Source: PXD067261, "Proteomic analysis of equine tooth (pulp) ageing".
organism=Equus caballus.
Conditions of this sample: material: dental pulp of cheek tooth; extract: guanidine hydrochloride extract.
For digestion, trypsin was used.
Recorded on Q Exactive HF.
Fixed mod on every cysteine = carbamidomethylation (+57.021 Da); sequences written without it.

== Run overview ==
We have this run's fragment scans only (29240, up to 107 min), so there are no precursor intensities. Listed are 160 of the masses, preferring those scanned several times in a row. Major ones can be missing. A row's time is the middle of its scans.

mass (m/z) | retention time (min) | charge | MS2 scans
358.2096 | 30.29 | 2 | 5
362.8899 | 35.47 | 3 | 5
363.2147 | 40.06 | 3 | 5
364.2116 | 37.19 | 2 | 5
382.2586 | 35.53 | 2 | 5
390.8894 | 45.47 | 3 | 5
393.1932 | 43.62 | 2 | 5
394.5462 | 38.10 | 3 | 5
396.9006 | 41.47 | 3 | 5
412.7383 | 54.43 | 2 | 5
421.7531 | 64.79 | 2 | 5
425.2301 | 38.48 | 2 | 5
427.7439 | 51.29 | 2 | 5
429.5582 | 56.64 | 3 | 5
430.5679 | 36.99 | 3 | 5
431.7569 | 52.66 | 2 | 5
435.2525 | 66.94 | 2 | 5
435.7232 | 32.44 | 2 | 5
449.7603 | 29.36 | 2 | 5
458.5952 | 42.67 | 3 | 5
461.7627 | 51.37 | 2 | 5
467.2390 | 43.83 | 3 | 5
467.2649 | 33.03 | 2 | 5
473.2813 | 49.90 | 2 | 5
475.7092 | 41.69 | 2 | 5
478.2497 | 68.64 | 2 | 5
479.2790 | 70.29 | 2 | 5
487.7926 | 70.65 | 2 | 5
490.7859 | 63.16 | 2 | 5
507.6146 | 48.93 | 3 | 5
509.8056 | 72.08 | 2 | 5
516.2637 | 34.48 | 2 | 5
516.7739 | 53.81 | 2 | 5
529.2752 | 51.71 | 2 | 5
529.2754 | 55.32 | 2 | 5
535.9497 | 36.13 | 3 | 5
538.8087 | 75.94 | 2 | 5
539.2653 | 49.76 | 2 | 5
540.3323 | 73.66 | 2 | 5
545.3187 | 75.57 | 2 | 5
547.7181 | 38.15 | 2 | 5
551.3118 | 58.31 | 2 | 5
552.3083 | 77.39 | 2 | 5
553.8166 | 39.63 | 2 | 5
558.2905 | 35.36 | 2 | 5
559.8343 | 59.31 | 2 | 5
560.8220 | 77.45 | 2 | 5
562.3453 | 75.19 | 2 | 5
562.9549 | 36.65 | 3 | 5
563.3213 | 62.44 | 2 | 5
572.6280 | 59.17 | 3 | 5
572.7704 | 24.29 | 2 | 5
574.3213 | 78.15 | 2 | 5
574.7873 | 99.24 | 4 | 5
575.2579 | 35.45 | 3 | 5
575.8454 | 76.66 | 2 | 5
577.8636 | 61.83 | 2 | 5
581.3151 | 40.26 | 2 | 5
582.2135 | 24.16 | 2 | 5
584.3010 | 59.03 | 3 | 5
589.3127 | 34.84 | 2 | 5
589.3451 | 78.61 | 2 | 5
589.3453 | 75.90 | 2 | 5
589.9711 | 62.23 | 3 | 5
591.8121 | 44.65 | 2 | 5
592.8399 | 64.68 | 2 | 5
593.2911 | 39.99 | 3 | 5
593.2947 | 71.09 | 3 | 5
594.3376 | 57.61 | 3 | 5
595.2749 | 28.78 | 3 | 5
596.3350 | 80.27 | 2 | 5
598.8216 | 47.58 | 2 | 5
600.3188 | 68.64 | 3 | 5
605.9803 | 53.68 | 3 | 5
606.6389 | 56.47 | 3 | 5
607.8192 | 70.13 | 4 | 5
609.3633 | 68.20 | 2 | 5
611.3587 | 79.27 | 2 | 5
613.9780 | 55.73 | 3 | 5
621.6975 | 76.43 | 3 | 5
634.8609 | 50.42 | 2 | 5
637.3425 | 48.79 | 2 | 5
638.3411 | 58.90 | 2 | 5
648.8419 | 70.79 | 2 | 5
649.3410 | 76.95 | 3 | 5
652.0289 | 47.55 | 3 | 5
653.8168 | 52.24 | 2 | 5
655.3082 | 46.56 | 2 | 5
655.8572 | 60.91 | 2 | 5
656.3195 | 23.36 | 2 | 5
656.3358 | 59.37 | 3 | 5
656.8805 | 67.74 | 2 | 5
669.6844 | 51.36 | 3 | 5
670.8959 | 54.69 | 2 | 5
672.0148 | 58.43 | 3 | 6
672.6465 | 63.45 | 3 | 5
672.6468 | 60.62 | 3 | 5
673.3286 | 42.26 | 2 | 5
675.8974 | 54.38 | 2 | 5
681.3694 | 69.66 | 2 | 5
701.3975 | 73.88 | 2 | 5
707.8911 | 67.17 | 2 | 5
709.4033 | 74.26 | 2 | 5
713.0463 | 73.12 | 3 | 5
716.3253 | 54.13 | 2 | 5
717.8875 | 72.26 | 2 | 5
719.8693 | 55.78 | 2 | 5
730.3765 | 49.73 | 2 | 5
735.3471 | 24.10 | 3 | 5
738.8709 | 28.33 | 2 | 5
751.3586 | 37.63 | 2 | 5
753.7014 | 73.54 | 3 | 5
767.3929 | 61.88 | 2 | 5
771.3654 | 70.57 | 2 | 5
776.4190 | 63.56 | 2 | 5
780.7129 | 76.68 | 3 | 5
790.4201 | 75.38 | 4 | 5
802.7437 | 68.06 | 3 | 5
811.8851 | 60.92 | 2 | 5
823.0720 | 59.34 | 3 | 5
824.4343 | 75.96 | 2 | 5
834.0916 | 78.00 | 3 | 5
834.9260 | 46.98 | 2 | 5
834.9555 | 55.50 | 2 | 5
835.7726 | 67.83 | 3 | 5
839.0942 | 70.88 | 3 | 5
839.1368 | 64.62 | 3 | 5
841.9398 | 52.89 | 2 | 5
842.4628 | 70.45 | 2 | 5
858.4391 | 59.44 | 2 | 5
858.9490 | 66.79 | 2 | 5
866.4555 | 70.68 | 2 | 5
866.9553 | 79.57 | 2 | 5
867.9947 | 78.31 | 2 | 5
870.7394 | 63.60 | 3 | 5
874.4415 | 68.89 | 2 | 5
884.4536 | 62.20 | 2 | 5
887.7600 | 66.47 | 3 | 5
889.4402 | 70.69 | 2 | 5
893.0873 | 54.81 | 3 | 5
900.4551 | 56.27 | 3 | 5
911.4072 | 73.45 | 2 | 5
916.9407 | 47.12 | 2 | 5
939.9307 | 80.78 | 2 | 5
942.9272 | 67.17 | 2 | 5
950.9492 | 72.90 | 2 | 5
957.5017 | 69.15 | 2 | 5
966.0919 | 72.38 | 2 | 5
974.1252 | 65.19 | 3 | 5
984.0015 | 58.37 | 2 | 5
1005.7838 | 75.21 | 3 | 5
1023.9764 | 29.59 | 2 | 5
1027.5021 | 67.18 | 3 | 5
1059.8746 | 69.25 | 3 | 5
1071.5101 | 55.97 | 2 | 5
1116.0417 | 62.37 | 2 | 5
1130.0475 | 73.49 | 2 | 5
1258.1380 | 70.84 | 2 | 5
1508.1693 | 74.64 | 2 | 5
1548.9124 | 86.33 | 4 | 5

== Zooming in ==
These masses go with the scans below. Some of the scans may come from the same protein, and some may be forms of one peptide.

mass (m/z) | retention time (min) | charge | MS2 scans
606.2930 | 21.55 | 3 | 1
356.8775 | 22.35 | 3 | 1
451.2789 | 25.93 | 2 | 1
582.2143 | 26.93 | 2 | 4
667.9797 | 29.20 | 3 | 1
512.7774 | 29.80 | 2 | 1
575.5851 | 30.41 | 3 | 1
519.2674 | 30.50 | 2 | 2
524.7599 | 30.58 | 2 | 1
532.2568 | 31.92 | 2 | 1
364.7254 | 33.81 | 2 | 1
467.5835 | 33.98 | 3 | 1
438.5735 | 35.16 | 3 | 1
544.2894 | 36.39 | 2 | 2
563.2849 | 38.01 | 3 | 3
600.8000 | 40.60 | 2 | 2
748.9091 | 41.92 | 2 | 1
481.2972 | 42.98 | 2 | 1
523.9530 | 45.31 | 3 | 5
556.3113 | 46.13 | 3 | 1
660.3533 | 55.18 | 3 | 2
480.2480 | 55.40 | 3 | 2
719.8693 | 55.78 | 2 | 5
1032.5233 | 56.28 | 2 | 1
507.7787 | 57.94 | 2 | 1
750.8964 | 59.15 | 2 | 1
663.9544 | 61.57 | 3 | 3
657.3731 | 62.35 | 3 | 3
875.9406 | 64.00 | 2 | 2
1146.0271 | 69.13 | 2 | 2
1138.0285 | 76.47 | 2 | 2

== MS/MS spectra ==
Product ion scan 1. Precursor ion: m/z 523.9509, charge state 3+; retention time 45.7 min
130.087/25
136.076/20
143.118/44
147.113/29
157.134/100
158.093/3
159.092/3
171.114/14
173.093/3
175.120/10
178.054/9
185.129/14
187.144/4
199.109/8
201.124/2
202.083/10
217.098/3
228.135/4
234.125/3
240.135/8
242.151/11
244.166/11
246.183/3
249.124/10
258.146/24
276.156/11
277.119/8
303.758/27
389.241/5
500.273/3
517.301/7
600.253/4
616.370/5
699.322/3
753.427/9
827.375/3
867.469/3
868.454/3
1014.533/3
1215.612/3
Best hit: AIGISNFNHVQIEK
Conf.: confident
From: Aldo-keto reductase family 1 member B1 (AKR1B1, A0A3Q2HCD2)
Peak assignments: 130.087 y1-NH3, 143.118 internal-IG-CO, 147.113 y1, 157.134 a2, 171.114 internal-IG, 185.129 b2, 201.124 internal-IS, 202.083 internal-SN, 228.135 internal-VQ, 242.151 b3, 258.146 y2-H2O, 276.156 y2, 389.241 y3, 500.273 y4-NH3, 517.301 y4, 616.370 y5, 753.427 y6, 867.469 y7, 1014.533 y8, 1215.612 y10

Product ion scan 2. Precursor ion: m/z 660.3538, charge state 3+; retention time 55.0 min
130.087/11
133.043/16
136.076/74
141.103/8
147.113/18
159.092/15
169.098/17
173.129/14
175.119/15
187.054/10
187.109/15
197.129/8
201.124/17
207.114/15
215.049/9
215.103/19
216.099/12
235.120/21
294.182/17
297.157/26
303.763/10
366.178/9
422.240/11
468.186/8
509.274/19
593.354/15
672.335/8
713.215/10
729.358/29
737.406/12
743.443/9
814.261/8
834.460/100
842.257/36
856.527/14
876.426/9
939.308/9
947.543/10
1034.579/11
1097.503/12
Best hit: VDLSFSPAQSLPGSPAHLR
Conf.: fairly confident
From: Alpha-2-macroglobulin (A2M, F6RI47)
Peak assignments: 175.119 y1, 187.109 a2, 215.103 b2, 297.157 internal-PAQ, 509.274 y10-NH3(2+), 593.354 y5, 737.406 y7, 834.460 y8, 947.543 y9, 1034.579 y10

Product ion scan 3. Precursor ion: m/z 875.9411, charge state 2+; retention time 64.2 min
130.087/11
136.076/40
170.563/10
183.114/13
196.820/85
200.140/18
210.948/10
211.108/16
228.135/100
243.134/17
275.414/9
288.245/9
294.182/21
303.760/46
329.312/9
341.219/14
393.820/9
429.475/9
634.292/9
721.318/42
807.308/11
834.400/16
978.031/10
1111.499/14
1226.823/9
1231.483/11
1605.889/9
Best hit: LNLEAVNYLSAN(-17.03)GDFK
Conf.: doubtful
From: Galectin (A0A9L0RP68), if the peptide is right
Peak assignments: 130.087 y1-NH3, 136.076 imm Y, 200.140 a2, 211.108 b2-NH3, 228.135 b2, 243.134 internal-LE, 294.182 y2, 341.219 b3, 721.318 y7, 834.400 y8, 1111.499 y10

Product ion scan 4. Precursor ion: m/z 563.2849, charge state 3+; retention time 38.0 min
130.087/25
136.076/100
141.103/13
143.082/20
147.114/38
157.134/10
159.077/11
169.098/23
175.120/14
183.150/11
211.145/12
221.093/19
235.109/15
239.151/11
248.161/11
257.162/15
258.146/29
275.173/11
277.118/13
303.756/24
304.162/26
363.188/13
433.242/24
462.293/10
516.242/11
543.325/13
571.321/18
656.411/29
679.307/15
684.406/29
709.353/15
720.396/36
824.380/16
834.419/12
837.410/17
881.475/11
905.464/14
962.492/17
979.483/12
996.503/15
Best hit: AATSRYTLN(+0.98)FESAQK
Conf.: fairly confident
From: Versican core protein (VCAN, A0A5F5PVK6)
Peak assignments: 130.087 y1-NH3, 136.076 imm Y, 143.082 b2, 147.114 y1, 257.162 y2-H2O, 258.146 y2-NH3, 275.173 y2, 433.242 y4, 709.353 y6, 824.380 y7, 979.483 b9

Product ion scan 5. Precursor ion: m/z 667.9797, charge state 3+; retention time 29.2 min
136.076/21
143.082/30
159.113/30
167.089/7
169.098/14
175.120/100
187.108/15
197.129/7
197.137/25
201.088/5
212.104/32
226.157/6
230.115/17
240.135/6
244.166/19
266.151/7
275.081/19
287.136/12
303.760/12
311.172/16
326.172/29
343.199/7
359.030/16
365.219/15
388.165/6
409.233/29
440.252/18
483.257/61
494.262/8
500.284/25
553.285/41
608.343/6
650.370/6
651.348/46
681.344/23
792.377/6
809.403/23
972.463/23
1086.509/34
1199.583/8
Best hit: AASVAENCINYQQGSPHR
Conf.: confident
From: Cystatin LXN-type domain-containing protein (A0A9L0SZA4)
Peak assignments: 136.076 imm Y, 143.082 b2, 159.113 internal-SV-CO, 169.098 internal-SV-H2O, 175.120 y1, 187.108 internal-SV, 201.088 internal-AE, 212.104 b3-H2O, 230.115 b3, 275.081 internal-NC, 311.172 b4-H2O, 388.165 internal-NCI, 409.233 y3, 553.285 y5, 681.344 y6, 792.377 y7-NH3, 809.403 y7, 972.463 y8, 1086.509 y9

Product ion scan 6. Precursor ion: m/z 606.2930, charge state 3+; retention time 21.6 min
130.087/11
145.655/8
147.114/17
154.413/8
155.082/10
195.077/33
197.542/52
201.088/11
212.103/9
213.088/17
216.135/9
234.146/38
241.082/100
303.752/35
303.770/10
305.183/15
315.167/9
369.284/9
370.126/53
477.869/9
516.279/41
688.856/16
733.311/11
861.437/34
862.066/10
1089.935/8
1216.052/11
Best hit: (-17.03)-QEEAPGHRPTTNPNASK
Conf.: fairly confident
From: Cysteine and glycine-rich protein 1 (CSRP1, A0A9L0TIP7)
Peak assignments: 130.087 y1-NH3, 147.114 y1, 155.082 internal-PG, 201.088 internal-EA, 212.103 internal-NP, 213.088 a2, 216.135 y2-H2O, 234.146 y2, 241.082 b2, 305.183 y3, 370.126 b3, 516.279 y5, 688.856 y13(2+)

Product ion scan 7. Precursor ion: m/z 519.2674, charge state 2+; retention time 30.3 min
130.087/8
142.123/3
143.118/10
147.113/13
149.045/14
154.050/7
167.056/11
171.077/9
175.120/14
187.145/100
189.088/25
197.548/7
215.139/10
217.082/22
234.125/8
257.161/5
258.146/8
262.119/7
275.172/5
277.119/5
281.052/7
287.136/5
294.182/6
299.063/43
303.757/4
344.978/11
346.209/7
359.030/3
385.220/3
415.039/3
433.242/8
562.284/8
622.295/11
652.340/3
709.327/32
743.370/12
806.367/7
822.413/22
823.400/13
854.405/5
Relative to scan 4, this peptide measures about 650.31 Da lighter. Recurring here: that scan's y1, y2 and y4.
Best hit: TLNFESAQK
Conf.: confident
From: Versican core protein (VCAN, A0A5F5PVK6)
Peak assignments: 130.087 y1-NH3, 147.113 y1, 187.145 a2, 215.139 b2, 257.161 y2-H2O, 258.146 y2-NH3, 275.172 y2, 287.136 internal-SAQ, 346.209 y3, 433.242 y4, 562.284 y5, 806.367 y7-NH3, 823.400 y7

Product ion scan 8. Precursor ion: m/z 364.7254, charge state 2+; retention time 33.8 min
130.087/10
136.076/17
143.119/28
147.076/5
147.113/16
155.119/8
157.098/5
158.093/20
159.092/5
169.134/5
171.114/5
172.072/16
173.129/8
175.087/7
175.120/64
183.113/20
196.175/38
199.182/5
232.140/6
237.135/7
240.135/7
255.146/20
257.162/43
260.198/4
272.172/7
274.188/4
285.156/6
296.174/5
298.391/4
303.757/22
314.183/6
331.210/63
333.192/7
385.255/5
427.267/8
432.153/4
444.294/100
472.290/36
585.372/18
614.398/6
Best hit: GGGLLGVR
Conf.: confident
From: Versican core protein (VCAN, A0A5F5PVK6)
Peak assignments: 143.119 internal-GL-CO, 157.098 internal-GV, 158.093 y1-NH3, 171.114 internal-GL, 172.072 b3, 175.120 y1, 257.162 y2-NH3, 274.188 y2, 285.156 b4, 314.183 y3-NH3, 331.210 y3, 427.267 y4-NH3, 444.294 y4, 614.398 y6

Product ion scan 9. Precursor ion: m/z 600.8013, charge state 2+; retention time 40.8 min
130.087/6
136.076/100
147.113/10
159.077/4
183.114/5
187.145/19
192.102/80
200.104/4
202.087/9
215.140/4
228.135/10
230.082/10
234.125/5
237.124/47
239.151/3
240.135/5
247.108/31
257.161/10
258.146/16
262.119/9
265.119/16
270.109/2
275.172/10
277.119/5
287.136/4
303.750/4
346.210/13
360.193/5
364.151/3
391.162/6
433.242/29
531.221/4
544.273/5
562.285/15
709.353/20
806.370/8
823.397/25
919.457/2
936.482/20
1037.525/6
Against scan 7, this peptide measures about 163.07 Da heavier. The peaks in common include that scan's y1, y2, y3, y4, y5 and y7.
Best hit: YTLNFESAQK
Conf.: confident
From: Versican core protein (VCAN, A0A5F5PVK6)
Peak assignments: 130.087 y1-NH3, 136.076 imm Y, 147.113 y1, 159.077 internal-SA, 187.145 internal-TL-CO, 200.104 internal-AQ, 215.140 internal-TL, 228.135 internal-LN, 234.125 internal-NF-CO, 237.124 a2, 247.108 b2-H2O, 257.161 y2-H2O, 258.146 y2-NH3, 262.119 internal-NF, 265.119 b2, 275.172 y2, 277.119 internal-FE, 287.136 internal-SAQ, 346.210 y3, 360.193 b3-H2O, 364.151 internal-FES, 391.162 internal-NFE, 433.242 y4, 544.273 y5-H2O, 562.285 y5, 709.353 y6, 806.370 y7-NH3, 823.397 y7, 919.457 y8-NH3, 936.482 y8, 1037.525 y9

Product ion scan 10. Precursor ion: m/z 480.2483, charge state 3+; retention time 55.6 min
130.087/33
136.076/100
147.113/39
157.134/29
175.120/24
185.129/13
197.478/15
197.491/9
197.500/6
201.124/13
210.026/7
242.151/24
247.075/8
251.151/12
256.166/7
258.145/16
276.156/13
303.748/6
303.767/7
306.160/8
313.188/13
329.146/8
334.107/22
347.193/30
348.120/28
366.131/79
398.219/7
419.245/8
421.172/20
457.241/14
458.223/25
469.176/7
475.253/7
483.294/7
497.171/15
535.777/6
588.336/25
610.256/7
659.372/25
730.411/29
Best hit: YSDMIVAAIQAEK
Conf.: confident
From: Histone H1.0 (A0A9L0T469)
Peak assignments: 130.087 y1-NH3, 136.076 imm Y, 147.113 y1, 157.134 internal-AI-CO, 185.129 internal-AI, 242.151 internal-IQ, 247.075 internal-DM, 256.166 internal-AAI, 258.145 y2-H2O, 276.156 y2, 313.188 internal-AIQ, 329.146 internal-QAE, 334.107 internal-SDM, 347.193 y3, 348.120 b3-H2O, 366.131 b3, 457.241 y4-H2O, 458.223 y4-NH3, 469.176 a4, 475.253 y4, 497.171 b4, 588.336 y5, 610.256 b5, 659.372 y6, 730.411 y7

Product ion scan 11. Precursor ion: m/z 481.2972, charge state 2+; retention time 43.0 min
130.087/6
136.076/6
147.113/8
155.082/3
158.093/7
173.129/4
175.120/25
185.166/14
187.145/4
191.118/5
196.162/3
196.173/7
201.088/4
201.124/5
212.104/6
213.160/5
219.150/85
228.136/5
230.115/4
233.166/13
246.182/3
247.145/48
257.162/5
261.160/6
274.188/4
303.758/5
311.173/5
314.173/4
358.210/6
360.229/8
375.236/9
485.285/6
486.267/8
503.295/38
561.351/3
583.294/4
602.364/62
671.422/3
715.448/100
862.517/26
Best hit: VFLVQTVR
Conf.: confident
From: Cystatin LXN-type domain-containing protein (A0A9L0SZA4)
Peak assignments: 158.093 y1-NH3, 173.129 internal-TV-CO, 175.120 y1, 185.166 internal-LV-CO, 201.124 internal-TV, 212.104 internal-QT-H2O, 213.160 internal-LV, 219.150 a2, 228.136 internal-VQ, 230.115 internal-QT, 233.166 internal-FL-CO, 247.145 b2, 257.162 y2-NH3, 261.160 internal-FL, 274.188 y2, 358.210 y3-NH3, 360.229 b3, 375.236 y3, 485.285 y4-H2O, 486.267 y4-NH3, 503.295 y4, 602.364 y5, 715.448 y6, 862.517 y7

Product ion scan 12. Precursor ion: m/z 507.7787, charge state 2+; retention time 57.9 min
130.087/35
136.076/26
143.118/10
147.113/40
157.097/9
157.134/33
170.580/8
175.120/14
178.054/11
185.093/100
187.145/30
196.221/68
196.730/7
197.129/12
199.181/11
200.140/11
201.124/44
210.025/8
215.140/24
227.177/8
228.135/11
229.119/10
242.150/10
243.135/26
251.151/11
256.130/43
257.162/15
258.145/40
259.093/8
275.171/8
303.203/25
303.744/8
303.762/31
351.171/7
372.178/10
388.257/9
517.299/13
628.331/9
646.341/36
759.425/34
Best hit: (+42.01)-AAALEELQK
Conf.: confident
From: Calcyclin-binding protein (CACYBP, A0A9L0SIR0)
Peak assignments: 130.087 y1-NH3, 147.113 y1, 157.097 a2, 185.093 b2, 215.140 internal-LE-CO, 228.135 a3, 242.150 internal-LQ, 243.135 internal-LE, 256.130 b3, 257.162 y2-H2O, 258.145 y2-NH3, 259.093 internal-EE, 275.171 y2, 372.178 internal-LEE, 388.257 y3, 517.299 y4, 628.331 y5-H2O, 646.341 y5, 759.425 y6

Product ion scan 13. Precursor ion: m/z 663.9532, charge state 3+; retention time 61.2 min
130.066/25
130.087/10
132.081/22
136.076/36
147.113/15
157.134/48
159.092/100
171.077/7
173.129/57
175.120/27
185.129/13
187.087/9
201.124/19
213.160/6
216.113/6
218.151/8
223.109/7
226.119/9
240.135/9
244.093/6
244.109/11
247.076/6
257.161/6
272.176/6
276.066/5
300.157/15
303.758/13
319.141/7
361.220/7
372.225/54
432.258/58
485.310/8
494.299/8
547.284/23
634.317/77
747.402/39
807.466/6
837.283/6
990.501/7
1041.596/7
Best hit: NGFDQCDYGWLSDASVR
Conf.: confident
From: Versican core protein (VCAN, A0A5F5PVK6)
Peak assignments: 136.076 imm Y, 159.092 imm W, 173.129 internal-LS-CO, 175.120 y1, 201.124 internal-LS, 216.113 internal-GW-CO, 244.093 internal-DQ, 244.109 internal-GW, 257.161 y2-NH3, 276.066 internal-CD, 319.141 b3, 361.220 y3, 432.258 y4, 547.284 y5, 634.317 y6, 747.402 y7, 837.283 b7, 990.501 y9
Further peaks fit a co-eluting peptide: ALDMEDFKTEVNILPGAK [z=3] - 147.113 y1, 185.129 b2, 218.151 y2, 300.157 b3, 372.225 y4, 485.310 y5, 1041.596 y10

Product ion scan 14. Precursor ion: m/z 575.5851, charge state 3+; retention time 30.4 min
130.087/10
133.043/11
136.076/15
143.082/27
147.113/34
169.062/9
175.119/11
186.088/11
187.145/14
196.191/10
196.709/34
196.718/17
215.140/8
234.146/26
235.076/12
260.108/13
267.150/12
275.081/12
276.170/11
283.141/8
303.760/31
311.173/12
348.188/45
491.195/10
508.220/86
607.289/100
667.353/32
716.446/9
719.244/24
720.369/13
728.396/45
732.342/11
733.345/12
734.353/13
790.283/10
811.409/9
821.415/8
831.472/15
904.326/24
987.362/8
Best hit: FN(+0.98)M(+15.99)HGDANTIVCNSK
Conf.: fairly confident
From: Galectin (A0A9L0RP68)
Peak assignments: 130.087 y1-NH3, 133.043 imm C(cam), 147.113 y1, 186.088 internal-AN, 187.145 internal-TI-CO, 215.140 internal-TI, 234.146 y2, 260.108 internal-VC, 275.081 internal-CN, 348.188 y3, 491.195 y4-NH3, 508.220 y4, 607.289 y5, 719.244 b6, 720.369 y6, 790.283 b7, 821.415 y7, 904.326 b8, 987.362 b9-H2O

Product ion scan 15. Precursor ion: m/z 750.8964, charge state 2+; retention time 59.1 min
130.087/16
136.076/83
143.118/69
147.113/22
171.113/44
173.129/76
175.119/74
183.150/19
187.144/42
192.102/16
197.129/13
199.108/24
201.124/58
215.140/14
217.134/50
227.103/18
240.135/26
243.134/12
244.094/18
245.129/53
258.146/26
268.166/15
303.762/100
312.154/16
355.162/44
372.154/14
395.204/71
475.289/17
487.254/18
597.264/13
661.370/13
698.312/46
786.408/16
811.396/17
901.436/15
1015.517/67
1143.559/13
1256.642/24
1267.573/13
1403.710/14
Best hit: PFLELDTNLPADR
Conf.: fairly confident
From: D-dopachrome decarboxylase (DDT, F6VPI8)
Peak assignments: 175.119 y1, 217.134 a2, 245.129 b2, 487.254 b4, 786.408 y7, 901.436 y8, 1143.559 y10, 1256.642 y11, 1403.710 y12
Further peaks fit a co-eluting peptide: SNTSPEELGPLANQLTSDYGR [z=3] - 395.204 y3, 597.264 y5, 698.312 y6, 811.396 y7

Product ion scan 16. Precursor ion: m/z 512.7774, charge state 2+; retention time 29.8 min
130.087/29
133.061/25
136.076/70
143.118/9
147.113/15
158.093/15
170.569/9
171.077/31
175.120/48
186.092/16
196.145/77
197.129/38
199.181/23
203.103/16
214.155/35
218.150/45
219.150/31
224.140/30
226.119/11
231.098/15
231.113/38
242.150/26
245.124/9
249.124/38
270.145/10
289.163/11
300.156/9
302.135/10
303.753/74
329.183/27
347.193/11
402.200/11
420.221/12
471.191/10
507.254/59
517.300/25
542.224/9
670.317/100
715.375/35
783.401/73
Best hit: no confident match

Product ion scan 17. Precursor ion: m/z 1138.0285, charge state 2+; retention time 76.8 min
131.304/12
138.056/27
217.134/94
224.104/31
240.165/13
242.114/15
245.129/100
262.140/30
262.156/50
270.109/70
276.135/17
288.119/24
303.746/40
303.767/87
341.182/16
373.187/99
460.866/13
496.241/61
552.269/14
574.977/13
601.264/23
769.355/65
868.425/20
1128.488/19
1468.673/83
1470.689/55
Best hit: ESAFPFQPGSVMEVCISFDK
Conf.: fairly confident
From: Galectin (A0A9L0RP68)
Peak assignments: 224.104 internal-PGS-H2O, 242.114 internal-PGS, 262.140 y2, 270.109 b3-H2O, 288.119 b3, 341.182 internal-PGSV, 373.187 internal-PFQ, 496.241 y4, 601.264 internal-PGSVME, 769.355 y6, 868.425 y7, 1468.673 y13

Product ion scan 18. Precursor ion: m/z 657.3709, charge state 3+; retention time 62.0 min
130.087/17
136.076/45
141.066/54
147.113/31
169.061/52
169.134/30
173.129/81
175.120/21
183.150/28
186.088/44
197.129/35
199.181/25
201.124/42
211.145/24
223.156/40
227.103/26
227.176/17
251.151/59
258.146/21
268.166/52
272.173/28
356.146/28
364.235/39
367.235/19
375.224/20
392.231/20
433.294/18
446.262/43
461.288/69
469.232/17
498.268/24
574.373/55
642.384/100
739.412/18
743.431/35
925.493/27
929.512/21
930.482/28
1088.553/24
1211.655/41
Best hit: ANPILHIPEELTPVAVEK
Conf.: fairly confident
From: Carboxylic ester hydrolase (LOC100050685, A0A9L0SFT5)
Peak assignments: 130.087 y1-NH3, 147.113 y1, 169.061 b2-NH3, 186.088 b2, 258.146 y2-H2O, 268.166 internal-PVA, 356.146 internal-PEE, 364.235 internal-ILH, 367.235 internal-PVAV, 375.224 y3, 446.262 y4, 461.288 internal-PILH, 469.232 internal-IPEE, 574.373 internal-PILHI, 642.384 y6, 743.431 y7, 1211.655 y11

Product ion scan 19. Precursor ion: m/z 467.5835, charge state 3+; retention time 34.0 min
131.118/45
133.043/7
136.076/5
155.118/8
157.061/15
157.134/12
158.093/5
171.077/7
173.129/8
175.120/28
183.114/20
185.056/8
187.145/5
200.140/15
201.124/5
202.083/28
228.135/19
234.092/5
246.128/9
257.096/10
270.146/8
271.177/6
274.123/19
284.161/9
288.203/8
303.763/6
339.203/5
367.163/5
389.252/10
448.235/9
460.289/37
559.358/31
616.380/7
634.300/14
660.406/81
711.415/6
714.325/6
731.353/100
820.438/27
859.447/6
Best hit: SNLNLKPGECLR
Conf.: confident
From: Galectin (A0A9L0RP68)
Peak assignments: 133.043 imm C(cam), 158.093 y1-NH3, 175.120 y1, 185.056 b2-NH3, 202.083 b2, 271.177 y2-NH3, 288.203 y2, 448.235 y3, 634.300 y5, 714.325 y6-NH3, 731.353 y6, 859.447 y7
Further peaks fit a co-eluting peptide: LCTVATLR [z=2] - 274.123 b2, 389.252 y3, 460.289 y4, 559.358 y5, 660.406 y6, 820.438 y7

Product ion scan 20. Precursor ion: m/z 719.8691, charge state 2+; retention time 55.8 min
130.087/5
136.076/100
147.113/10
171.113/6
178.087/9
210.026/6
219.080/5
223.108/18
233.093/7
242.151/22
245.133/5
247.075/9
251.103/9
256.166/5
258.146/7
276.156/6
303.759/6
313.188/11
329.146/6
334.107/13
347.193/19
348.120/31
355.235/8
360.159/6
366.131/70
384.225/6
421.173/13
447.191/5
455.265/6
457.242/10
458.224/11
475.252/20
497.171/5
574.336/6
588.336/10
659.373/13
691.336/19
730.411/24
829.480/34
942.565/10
The same neutral mass as scan 10, in a different charge state and at about the same time. Shared peaks include that scan's b4, y1, y2, y3, y4, y5, y6 and y7.
Best hit: YSDMIVAAIQAEK
Conf.: confident
From: Histone H1.0 (A0A9L0T469)
Peak assignments: 130.087 y1-NH3, 136.076 imm Y, 147.113 y1, 171.113 internal-VA, 219.080 internal-DM-CO, 223.108 a2, 233.093 b2-H2O, 242.151 internal-IQ, 245.133 internal-MI, 247.075 internal-DM, 251.103 b2, 256.166 internal-AAI, 258.146 y2-H2O, 276.156 y2, 313.188 internal-AIQ, 329.146 internal-QAE, 334.107 internal-SDM, 347.193 y3, 348.120 b3-H2O, 355.235 internal-IVAA, 360.159 internal-DMI, 366.131 b3, 384.225 internal-AAIQ, 447.191 internal-SDMI, 457.242 y4-H2O, 458.224 y4-NH3, 475.252 y4, 497.171 b4, 588.336 y5, 659.373 y6, 730.411 y7, 829.480 y8, 942.565 y9

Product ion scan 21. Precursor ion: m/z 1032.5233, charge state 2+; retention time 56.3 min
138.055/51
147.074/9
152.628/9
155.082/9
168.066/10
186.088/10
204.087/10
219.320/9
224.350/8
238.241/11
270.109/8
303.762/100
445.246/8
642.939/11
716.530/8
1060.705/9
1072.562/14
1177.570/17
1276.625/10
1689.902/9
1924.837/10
Best hit: no reliable match

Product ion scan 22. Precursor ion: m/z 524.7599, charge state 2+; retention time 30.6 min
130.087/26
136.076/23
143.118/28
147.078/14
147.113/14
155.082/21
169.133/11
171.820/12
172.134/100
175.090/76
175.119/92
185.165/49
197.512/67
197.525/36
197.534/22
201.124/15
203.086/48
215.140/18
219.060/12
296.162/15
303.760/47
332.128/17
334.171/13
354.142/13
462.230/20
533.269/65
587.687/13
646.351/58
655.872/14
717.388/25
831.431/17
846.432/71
Best hit: AMEALASAER
Conf.: confident
From: Ribosome-binding protein 1 (RRBP1, F7D6B3)
Peak assignments: 175.090 a2, 175.119 y1, 203.086 b2, 332.128 b3, 462.230 y4, 533.269 y5, 646.351 y6, 717.388 y7, 846.432 y8

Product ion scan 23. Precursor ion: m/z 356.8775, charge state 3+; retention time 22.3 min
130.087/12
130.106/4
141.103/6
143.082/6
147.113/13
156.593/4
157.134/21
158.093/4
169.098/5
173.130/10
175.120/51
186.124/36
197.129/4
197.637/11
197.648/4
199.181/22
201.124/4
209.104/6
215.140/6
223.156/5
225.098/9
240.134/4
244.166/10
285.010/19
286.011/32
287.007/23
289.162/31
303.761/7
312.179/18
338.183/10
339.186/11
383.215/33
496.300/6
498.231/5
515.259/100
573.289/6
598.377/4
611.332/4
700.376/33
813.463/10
Best hit: AAILGKPENR
Conf.: confident
From: D-dopachrome decarboxylase (DDT, F6VPI8)
Peak assignments: 143.082 b2, 158.093 y1-NH3, 175.120 y1, 289.162 y2, 498.231 y4-NH3, 515.259 y4, 700.376 y6, 813.463 y7

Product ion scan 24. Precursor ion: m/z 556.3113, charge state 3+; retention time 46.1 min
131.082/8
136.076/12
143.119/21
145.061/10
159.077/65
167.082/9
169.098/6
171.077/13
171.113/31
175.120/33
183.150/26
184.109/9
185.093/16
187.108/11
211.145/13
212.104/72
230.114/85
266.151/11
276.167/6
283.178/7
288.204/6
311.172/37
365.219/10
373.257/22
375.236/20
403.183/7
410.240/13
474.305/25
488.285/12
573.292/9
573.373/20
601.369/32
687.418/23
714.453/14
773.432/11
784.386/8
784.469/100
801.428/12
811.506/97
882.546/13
Best hit: VAVSTDPNVPNVVVTR
Conf.: confident
From: Rho GDP-dissociation inhibitor 1 (ARHGDIA, F6W039)
Peak assignments: 143.119 a2, 171.113 b2, 175.120 y1, 276.167 y2, 311.172 internal-PNV, 375.236 y3, 403.183 internal-VSTD, 410.240 internal-VPNV, 474.305 y4, 573.292 b6, 573.373 y5, 687.418 y6, 784.386 b8, 784.469 y7
Further peaks fit a co-eluting peptide: TGAAPIIDVVR [z=2] - 159.077 b2, 230.114 b3, 373.257 y3, 488.285 y4, 601.369 y5, 714.453 y6, 811.506 y7, 882.546 y8

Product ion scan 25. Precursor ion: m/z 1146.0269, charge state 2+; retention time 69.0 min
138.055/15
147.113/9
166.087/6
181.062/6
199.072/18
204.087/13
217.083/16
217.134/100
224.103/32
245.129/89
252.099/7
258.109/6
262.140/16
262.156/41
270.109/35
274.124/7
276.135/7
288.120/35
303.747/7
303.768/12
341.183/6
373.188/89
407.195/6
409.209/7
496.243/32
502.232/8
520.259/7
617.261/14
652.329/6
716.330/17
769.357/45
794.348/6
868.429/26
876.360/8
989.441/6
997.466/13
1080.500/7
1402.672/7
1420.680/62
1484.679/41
Against scan 17, this peptide measures about 16.00 Da heavier. Shared peaks include that scan's b3, y2, y4, y6 and y7. Shifted by that mass: that scan's y13 to 1484.679.
Best hit: ESAFPFQPGSVM(+15.99)EVCISFDK
Conf.: confident
From: Galectin (A0A9L0RP68)
Peak assignments: 147.113 y1, 199.072 b2-H2O, 217.083 b2, 262.140 y2, 270.109 b3-H2O, 288.120 b3, 341.183 internal-PGSV, 373.188 internal-PFQ, 409.209 y3, 496.243 y4, 502.232 internal-EVCI, 520.259 internal-FPFQ, 617.261 internal-PGSVM(+15.99)E, 769.357 y6, 868.429 y7, 997.466 y8, 1080.500 y9-CH4SO, 1420.680 y13-CH4SO, 1484.679 y13

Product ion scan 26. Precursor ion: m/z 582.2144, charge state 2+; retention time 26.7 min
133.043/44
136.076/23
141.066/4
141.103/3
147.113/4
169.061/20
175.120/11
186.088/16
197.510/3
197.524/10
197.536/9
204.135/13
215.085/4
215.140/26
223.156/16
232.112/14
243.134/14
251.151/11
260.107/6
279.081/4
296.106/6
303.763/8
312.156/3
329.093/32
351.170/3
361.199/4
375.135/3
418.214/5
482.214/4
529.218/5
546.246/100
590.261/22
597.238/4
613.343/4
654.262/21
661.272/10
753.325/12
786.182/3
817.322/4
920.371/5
Best hit: EGCYGDMM(+15.99)GK
Conf.: fairly confident
Not ruled out: EGCYGDM(+15.99)MGK, doubtful
Localization is not certain.
From: Versican core protein (VCAN, A0A5F5PVK6)
Peak assignments under the best match: 133.043 imm C(cam), 136.076 imm Y, 147.113 y1, 169.061 b2-H2O, 204.135 y2, 329.093 b3-H2O, 351.170 y3, 418.214 y4-CH4SO, 482.214 y4, 590.261 y6-CH4SO, 597.238 y5, 654.262 y6, 753.325 y7-CH4SO, 817.322 y7

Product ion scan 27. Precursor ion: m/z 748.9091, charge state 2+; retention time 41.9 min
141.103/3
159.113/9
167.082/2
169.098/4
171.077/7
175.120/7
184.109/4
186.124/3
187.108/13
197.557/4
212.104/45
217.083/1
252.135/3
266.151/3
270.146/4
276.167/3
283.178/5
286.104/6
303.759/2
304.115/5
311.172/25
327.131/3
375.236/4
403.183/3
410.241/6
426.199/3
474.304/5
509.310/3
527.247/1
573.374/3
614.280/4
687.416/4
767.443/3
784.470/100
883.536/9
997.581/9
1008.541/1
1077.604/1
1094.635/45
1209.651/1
Compared with scan 24, this peptide measures about 170.11 Da lighter. The peaks in common include scan 24's y1, y2, y3, y4, y5, y6 and y7. Moved by the same mass: scan 24's b6 to 403.183 (b4 here), b8 to 614.280 (b6 here).
Best hit: VSTDPNVPNVVVTR
Conf.: confident
From: Rho GDP-dissociation inhibitor 1 (ARHGDIA, F6W039)
Peak assignments: 159.113 a2, 169.098 b2-H2O, 175.120 y1, 184.109 internal-PN-CO, 187.108 b2, 212.104 internal-PN, 217.083 internal-TD, 270.146 b3-H2O, 276.167 y2, 286.104 internal-STD-H2O, 304.115 internal-STD, 311.172 internal-PNV, 327.131 internal-DPN, 375.236 y3, 403.183 b4, 410.241 internal-VPNV, 426.199 internal-DPNV, 474.304 y4, 509.310 internal-PNVVV, 573.374 y5, 614.280 b6, 687.416 y6, 767.443 y7-NH3, 784.470 y7, 883.536 y8, 997.581 y9, 1077.604 y10-NH3, 1094.635 y10

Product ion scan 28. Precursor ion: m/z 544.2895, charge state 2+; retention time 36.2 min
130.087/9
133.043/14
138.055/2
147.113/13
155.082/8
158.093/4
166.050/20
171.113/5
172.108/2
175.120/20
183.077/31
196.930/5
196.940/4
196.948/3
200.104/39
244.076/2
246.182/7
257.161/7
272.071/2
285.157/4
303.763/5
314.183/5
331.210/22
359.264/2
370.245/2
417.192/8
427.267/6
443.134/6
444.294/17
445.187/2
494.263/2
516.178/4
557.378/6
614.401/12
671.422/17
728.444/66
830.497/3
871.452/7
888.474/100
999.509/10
Compared with scan 8, this peptide measures about 359.13 Da heavier. Recurring here: that scan's y1, y3, y4 and y6.
Best hit: AQCGGGLLGVR
Conf.: confident
From: Versican core protein (VCAN, A0A5F5PVK6)
Peak assignments: 133.043 imm C(cam), 158.093 y1-NH3, 171.113 internal-GL, 172.108 a2, 175.120 y1, 183.077 b2-NH3, 200.104 b2, 257.161 y2-NH3, 285.157 internal-GGGL, 314.183 y3-NH3, 331.210 y3, 427.267 y4-NH3, 444.294 y4, 557.378 y5, 614.401 y6, 671.422 y7, 728.444 y8, 871.452 y9-NH3, 888.474 y9, 999.509 y10-NH3

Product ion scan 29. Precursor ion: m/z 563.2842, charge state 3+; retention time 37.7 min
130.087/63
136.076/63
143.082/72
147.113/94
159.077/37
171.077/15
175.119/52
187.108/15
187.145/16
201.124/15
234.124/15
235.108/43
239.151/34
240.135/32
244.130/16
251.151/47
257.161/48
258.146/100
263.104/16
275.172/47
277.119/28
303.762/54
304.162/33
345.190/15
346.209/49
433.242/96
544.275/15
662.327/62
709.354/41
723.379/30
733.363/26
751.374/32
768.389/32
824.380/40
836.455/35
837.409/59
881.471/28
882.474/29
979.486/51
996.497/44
Same precursor as scan 4 and at about the same time. The peaks in common include that scan's b2, b9, y1, y2, y4, y6 and y7.
Best hit: AATSRYTLN(+0.98)FESAQK
Conf.: confident
From: Versican core protein (VCAN, A0A5F5PVK6)
Peak assignments: 130.087 y1-NH3, 136.076 imm Y, 143.082 b2, 147.113 y1, 159.077 internal-SA, 235.108 internal-N(+0.98)F-CO, 244.130 b3, 257.161 y2-H2O, 258.146 y2-NH3, 263.104 internal-N(+0.98)F, 275.172 y2, 277.119 internal-FE, 345.190 internal-TSR, 346.209 y3, 433.242 y4, 544.275 y5-H2O, 709.354 y6, 723.379 a7, 733.363 b7-H2O, 751.374 b7, 824.380 y7, 979.486 b9

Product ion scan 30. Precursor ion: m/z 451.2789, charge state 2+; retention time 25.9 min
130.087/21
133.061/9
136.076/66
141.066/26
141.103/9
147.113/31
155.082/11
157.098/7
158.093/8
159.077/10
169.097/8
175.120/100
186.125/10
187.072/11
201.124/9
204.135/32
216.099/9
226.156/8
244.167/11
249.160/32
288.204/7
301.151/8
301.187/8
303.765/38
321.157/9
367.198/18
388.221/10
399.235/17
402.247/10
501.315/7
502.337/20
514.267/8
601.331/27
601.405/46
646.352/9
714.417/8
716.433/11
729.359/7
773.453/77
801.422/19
Best hit: KGDVITIR
Conf.: confident
From: Peripheral myelin protein 2 (PMP2, F7BLJ9)
Peak assignments: 158.093 y1-NH3, 169.097 b2-NH3, 175.120 y1, 186.125 b2, 288.204 y2, 301.151 b3, 502.337 y4, 601.405 y5, 716.433 y6, 773.453 y7

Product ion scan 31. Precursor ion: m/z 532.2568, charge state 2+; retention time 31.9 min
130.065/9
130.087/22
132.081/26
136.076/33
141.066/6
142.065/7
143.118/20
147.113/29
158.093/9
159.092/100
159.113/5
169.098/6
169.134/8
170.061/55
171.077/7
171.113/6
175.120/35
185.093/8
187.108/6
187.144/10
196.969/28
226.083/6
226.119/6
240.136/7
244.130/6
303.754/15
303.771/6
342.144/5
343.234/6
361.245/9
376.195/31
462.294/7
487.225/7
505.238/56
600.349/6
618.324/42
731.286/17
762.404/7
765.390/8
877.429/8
Best hit: WDGNETTIK
Conf.: confident
From: Peripheral myelin protein 2 (PMP2, F7BLJ9)
Peak assignments: 130.087 y1-NH3, 147.113 y1, 159.092 imm W, 343.234 y3-H2O, 361.245 y3, 462.294 y4, 762.404 y7, 877.429 y8
Further peaks fit a co-eluting peptide: VDKENEDFLESNR [z=3] - 175.120 y1, 376.195 y3, 505.238 y4, 618.324 y5, 765.390 y6

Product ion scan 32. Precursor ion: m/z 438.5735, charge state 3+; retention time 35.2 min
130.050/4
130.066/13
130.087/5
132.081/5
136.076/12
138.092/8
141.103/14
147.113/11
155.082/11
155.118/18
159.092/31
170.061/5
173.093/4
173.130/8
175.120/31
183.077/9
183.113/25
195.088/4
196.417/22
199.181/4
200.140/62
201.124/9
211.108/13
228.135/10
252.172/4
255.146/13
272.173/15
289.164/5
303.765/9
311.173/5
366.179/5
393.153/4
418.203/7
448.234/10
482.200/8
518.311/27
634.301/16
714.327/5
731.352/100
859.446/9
Compared with scan 19, the neutral mass is about 87.03 Da lighter. The peaks in common include scan 19's y1, y3, y5, y6 and y7.
Best hit: NLNLKPGECLR
Conf.: confident
From: Galectin (A0A9L0RP68)
Peak assignments: 155.082 internal-PG, 175.120 y1, 200.140 a2, 211.108 b2-NH3, 228.135 b2, 366.179 y6(2+), 448.234 y3, 634.301 y5, 714.327 y6-NH3, 731.352 y6, 859.446 y7

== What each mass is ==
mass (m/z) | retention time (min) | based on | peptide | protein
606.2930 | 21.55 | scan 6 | (-17.03)-QEEAPGHRPTTNPNASK | CSRP1
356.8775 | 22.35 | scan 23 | AAILGKPENR | DDT
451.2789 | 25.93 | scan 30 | KGDVITIR | PMP2
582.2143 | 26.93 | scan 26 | EGCYGDMM(+15.99)GK (site uncertain) | VCAN
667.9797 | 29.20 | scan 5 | AASVAENCINYQQGSPHR | Cystatin LXN-type domain-containing protein (A0A9L0SZA4)
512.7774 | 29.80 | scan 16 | unknown | -
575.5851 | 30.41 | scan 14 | FN(+0.98)M(+15.99)HGDANTIVCNSK | Galectin (A0A9L0RP68)
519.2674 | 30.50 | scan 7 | TLNFESAQK | VCAN
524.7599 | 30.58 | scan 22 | AMEALASAER | RRBP1
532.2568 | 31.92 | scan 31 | WDGNETTIK | PMP2
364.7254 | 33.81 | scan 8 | GGGLLGVR | VCAN
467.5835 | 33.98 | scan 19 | SNLNLKPGECLR | Galectin (A0A9L0RP68)
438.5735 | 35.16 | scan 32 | NLNLKPGECLR | Galectin (A0A9L0RP68)
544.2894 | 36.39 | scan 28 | AQCGGGLLGVR | VCAN
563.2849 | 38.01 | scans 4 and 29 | AATSRYTLN(+0.98)FESAQK | VCAN
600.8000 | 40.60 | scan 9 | YTLNFESAQK | VCAN
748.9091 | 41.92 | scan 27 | VSTDPNVPNVVVTR | ARHGDIA
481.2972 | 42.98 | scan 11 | VFLVQTVR | Cystatin LXN-type domain-containing protein (A0A9L0SZA4)
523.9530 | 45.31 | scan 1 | AIGISNFNHVQIEK | AKR1B1
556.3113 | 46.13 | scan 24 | VAVSTDPNVPNVVVTR | ARHGDIA
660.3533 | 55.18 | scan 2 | VDLSFSPAQSLPGSPAHLR | A2M
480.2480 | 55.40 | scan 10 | YSDMIVAAIQAEK | Histone H1.0 (A0A9L0T469)
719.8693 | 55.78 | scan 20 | YSDMIVAAIQAEK | Histone H1.0 (A0A9L0T469)
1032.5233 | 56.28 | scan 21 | unknown | -
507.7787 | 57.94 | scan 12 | (+42.01)-AAALEELQK | CACYBP
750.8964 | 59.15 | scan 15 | PFLELDTNLPADR | DDT
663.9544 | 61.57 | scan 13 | NGFDQCDYGWLSDASVR | VCAN
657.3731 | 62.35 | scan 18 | ANPILHIPEELTPVAVEK | Carboxylic ester hydrolase (A0A9L0SFT5)
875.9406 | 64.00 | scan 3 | LNLEAVNYLSAN(-17.03)GDFK (only a guess) | Galectin (A0A9L0RP68), if the peptide is right
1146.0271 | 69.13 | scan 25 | ESAFPFQPGSVM(+15.99)EVCISFDK | Galectin (A0A9L0RP68)
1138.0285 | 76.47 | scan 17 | ESAFPFQPGSVMEVCISFDK | Galectin (A0A9L0RP68)

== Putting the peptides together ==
- Scans 4, 7, 8, 9, 13, 26, 28 and 29: 7 peptides of Versican core protein (VCAN, A0A5F5PVK6). These scans cover residues 157-171, 216-225, 290-306 and 314-324 of its 3400 residues.
- Scans 5 and 11: 2 peptides of Cystatin LXN-type domain-containing protein (A0A9L0SZA4). These scans cover residues 13-38 of its 216 residues.
- Scans 14, 17, 19, 25 and 32: 4 peptides of Galectin (A0A9L0RP68). These scans cover residues 8-19, 50-64 and 75-94 of its 149 residues. Scan 3 may belong here too.
- Scans 15 and 23: 2 peptides of D-dopachrome decarboxylase (DDT, F6VPI8). These scans cover residues 2-14 and 28-37 of its 118 residues.
- Scans 24 and 27: 2 peptides of Rho GDP-dissociation inhibitor 1 (ARHGDIA, F6W039). These scans cover residues 160-175 of its 305 residues.
- Scans 30 and 31: 2 peptides of Peripheral myelin protein 2 (PMP2, F7BLJ9). These scans cover residues 46-53 and 98-106 of its 134 residues.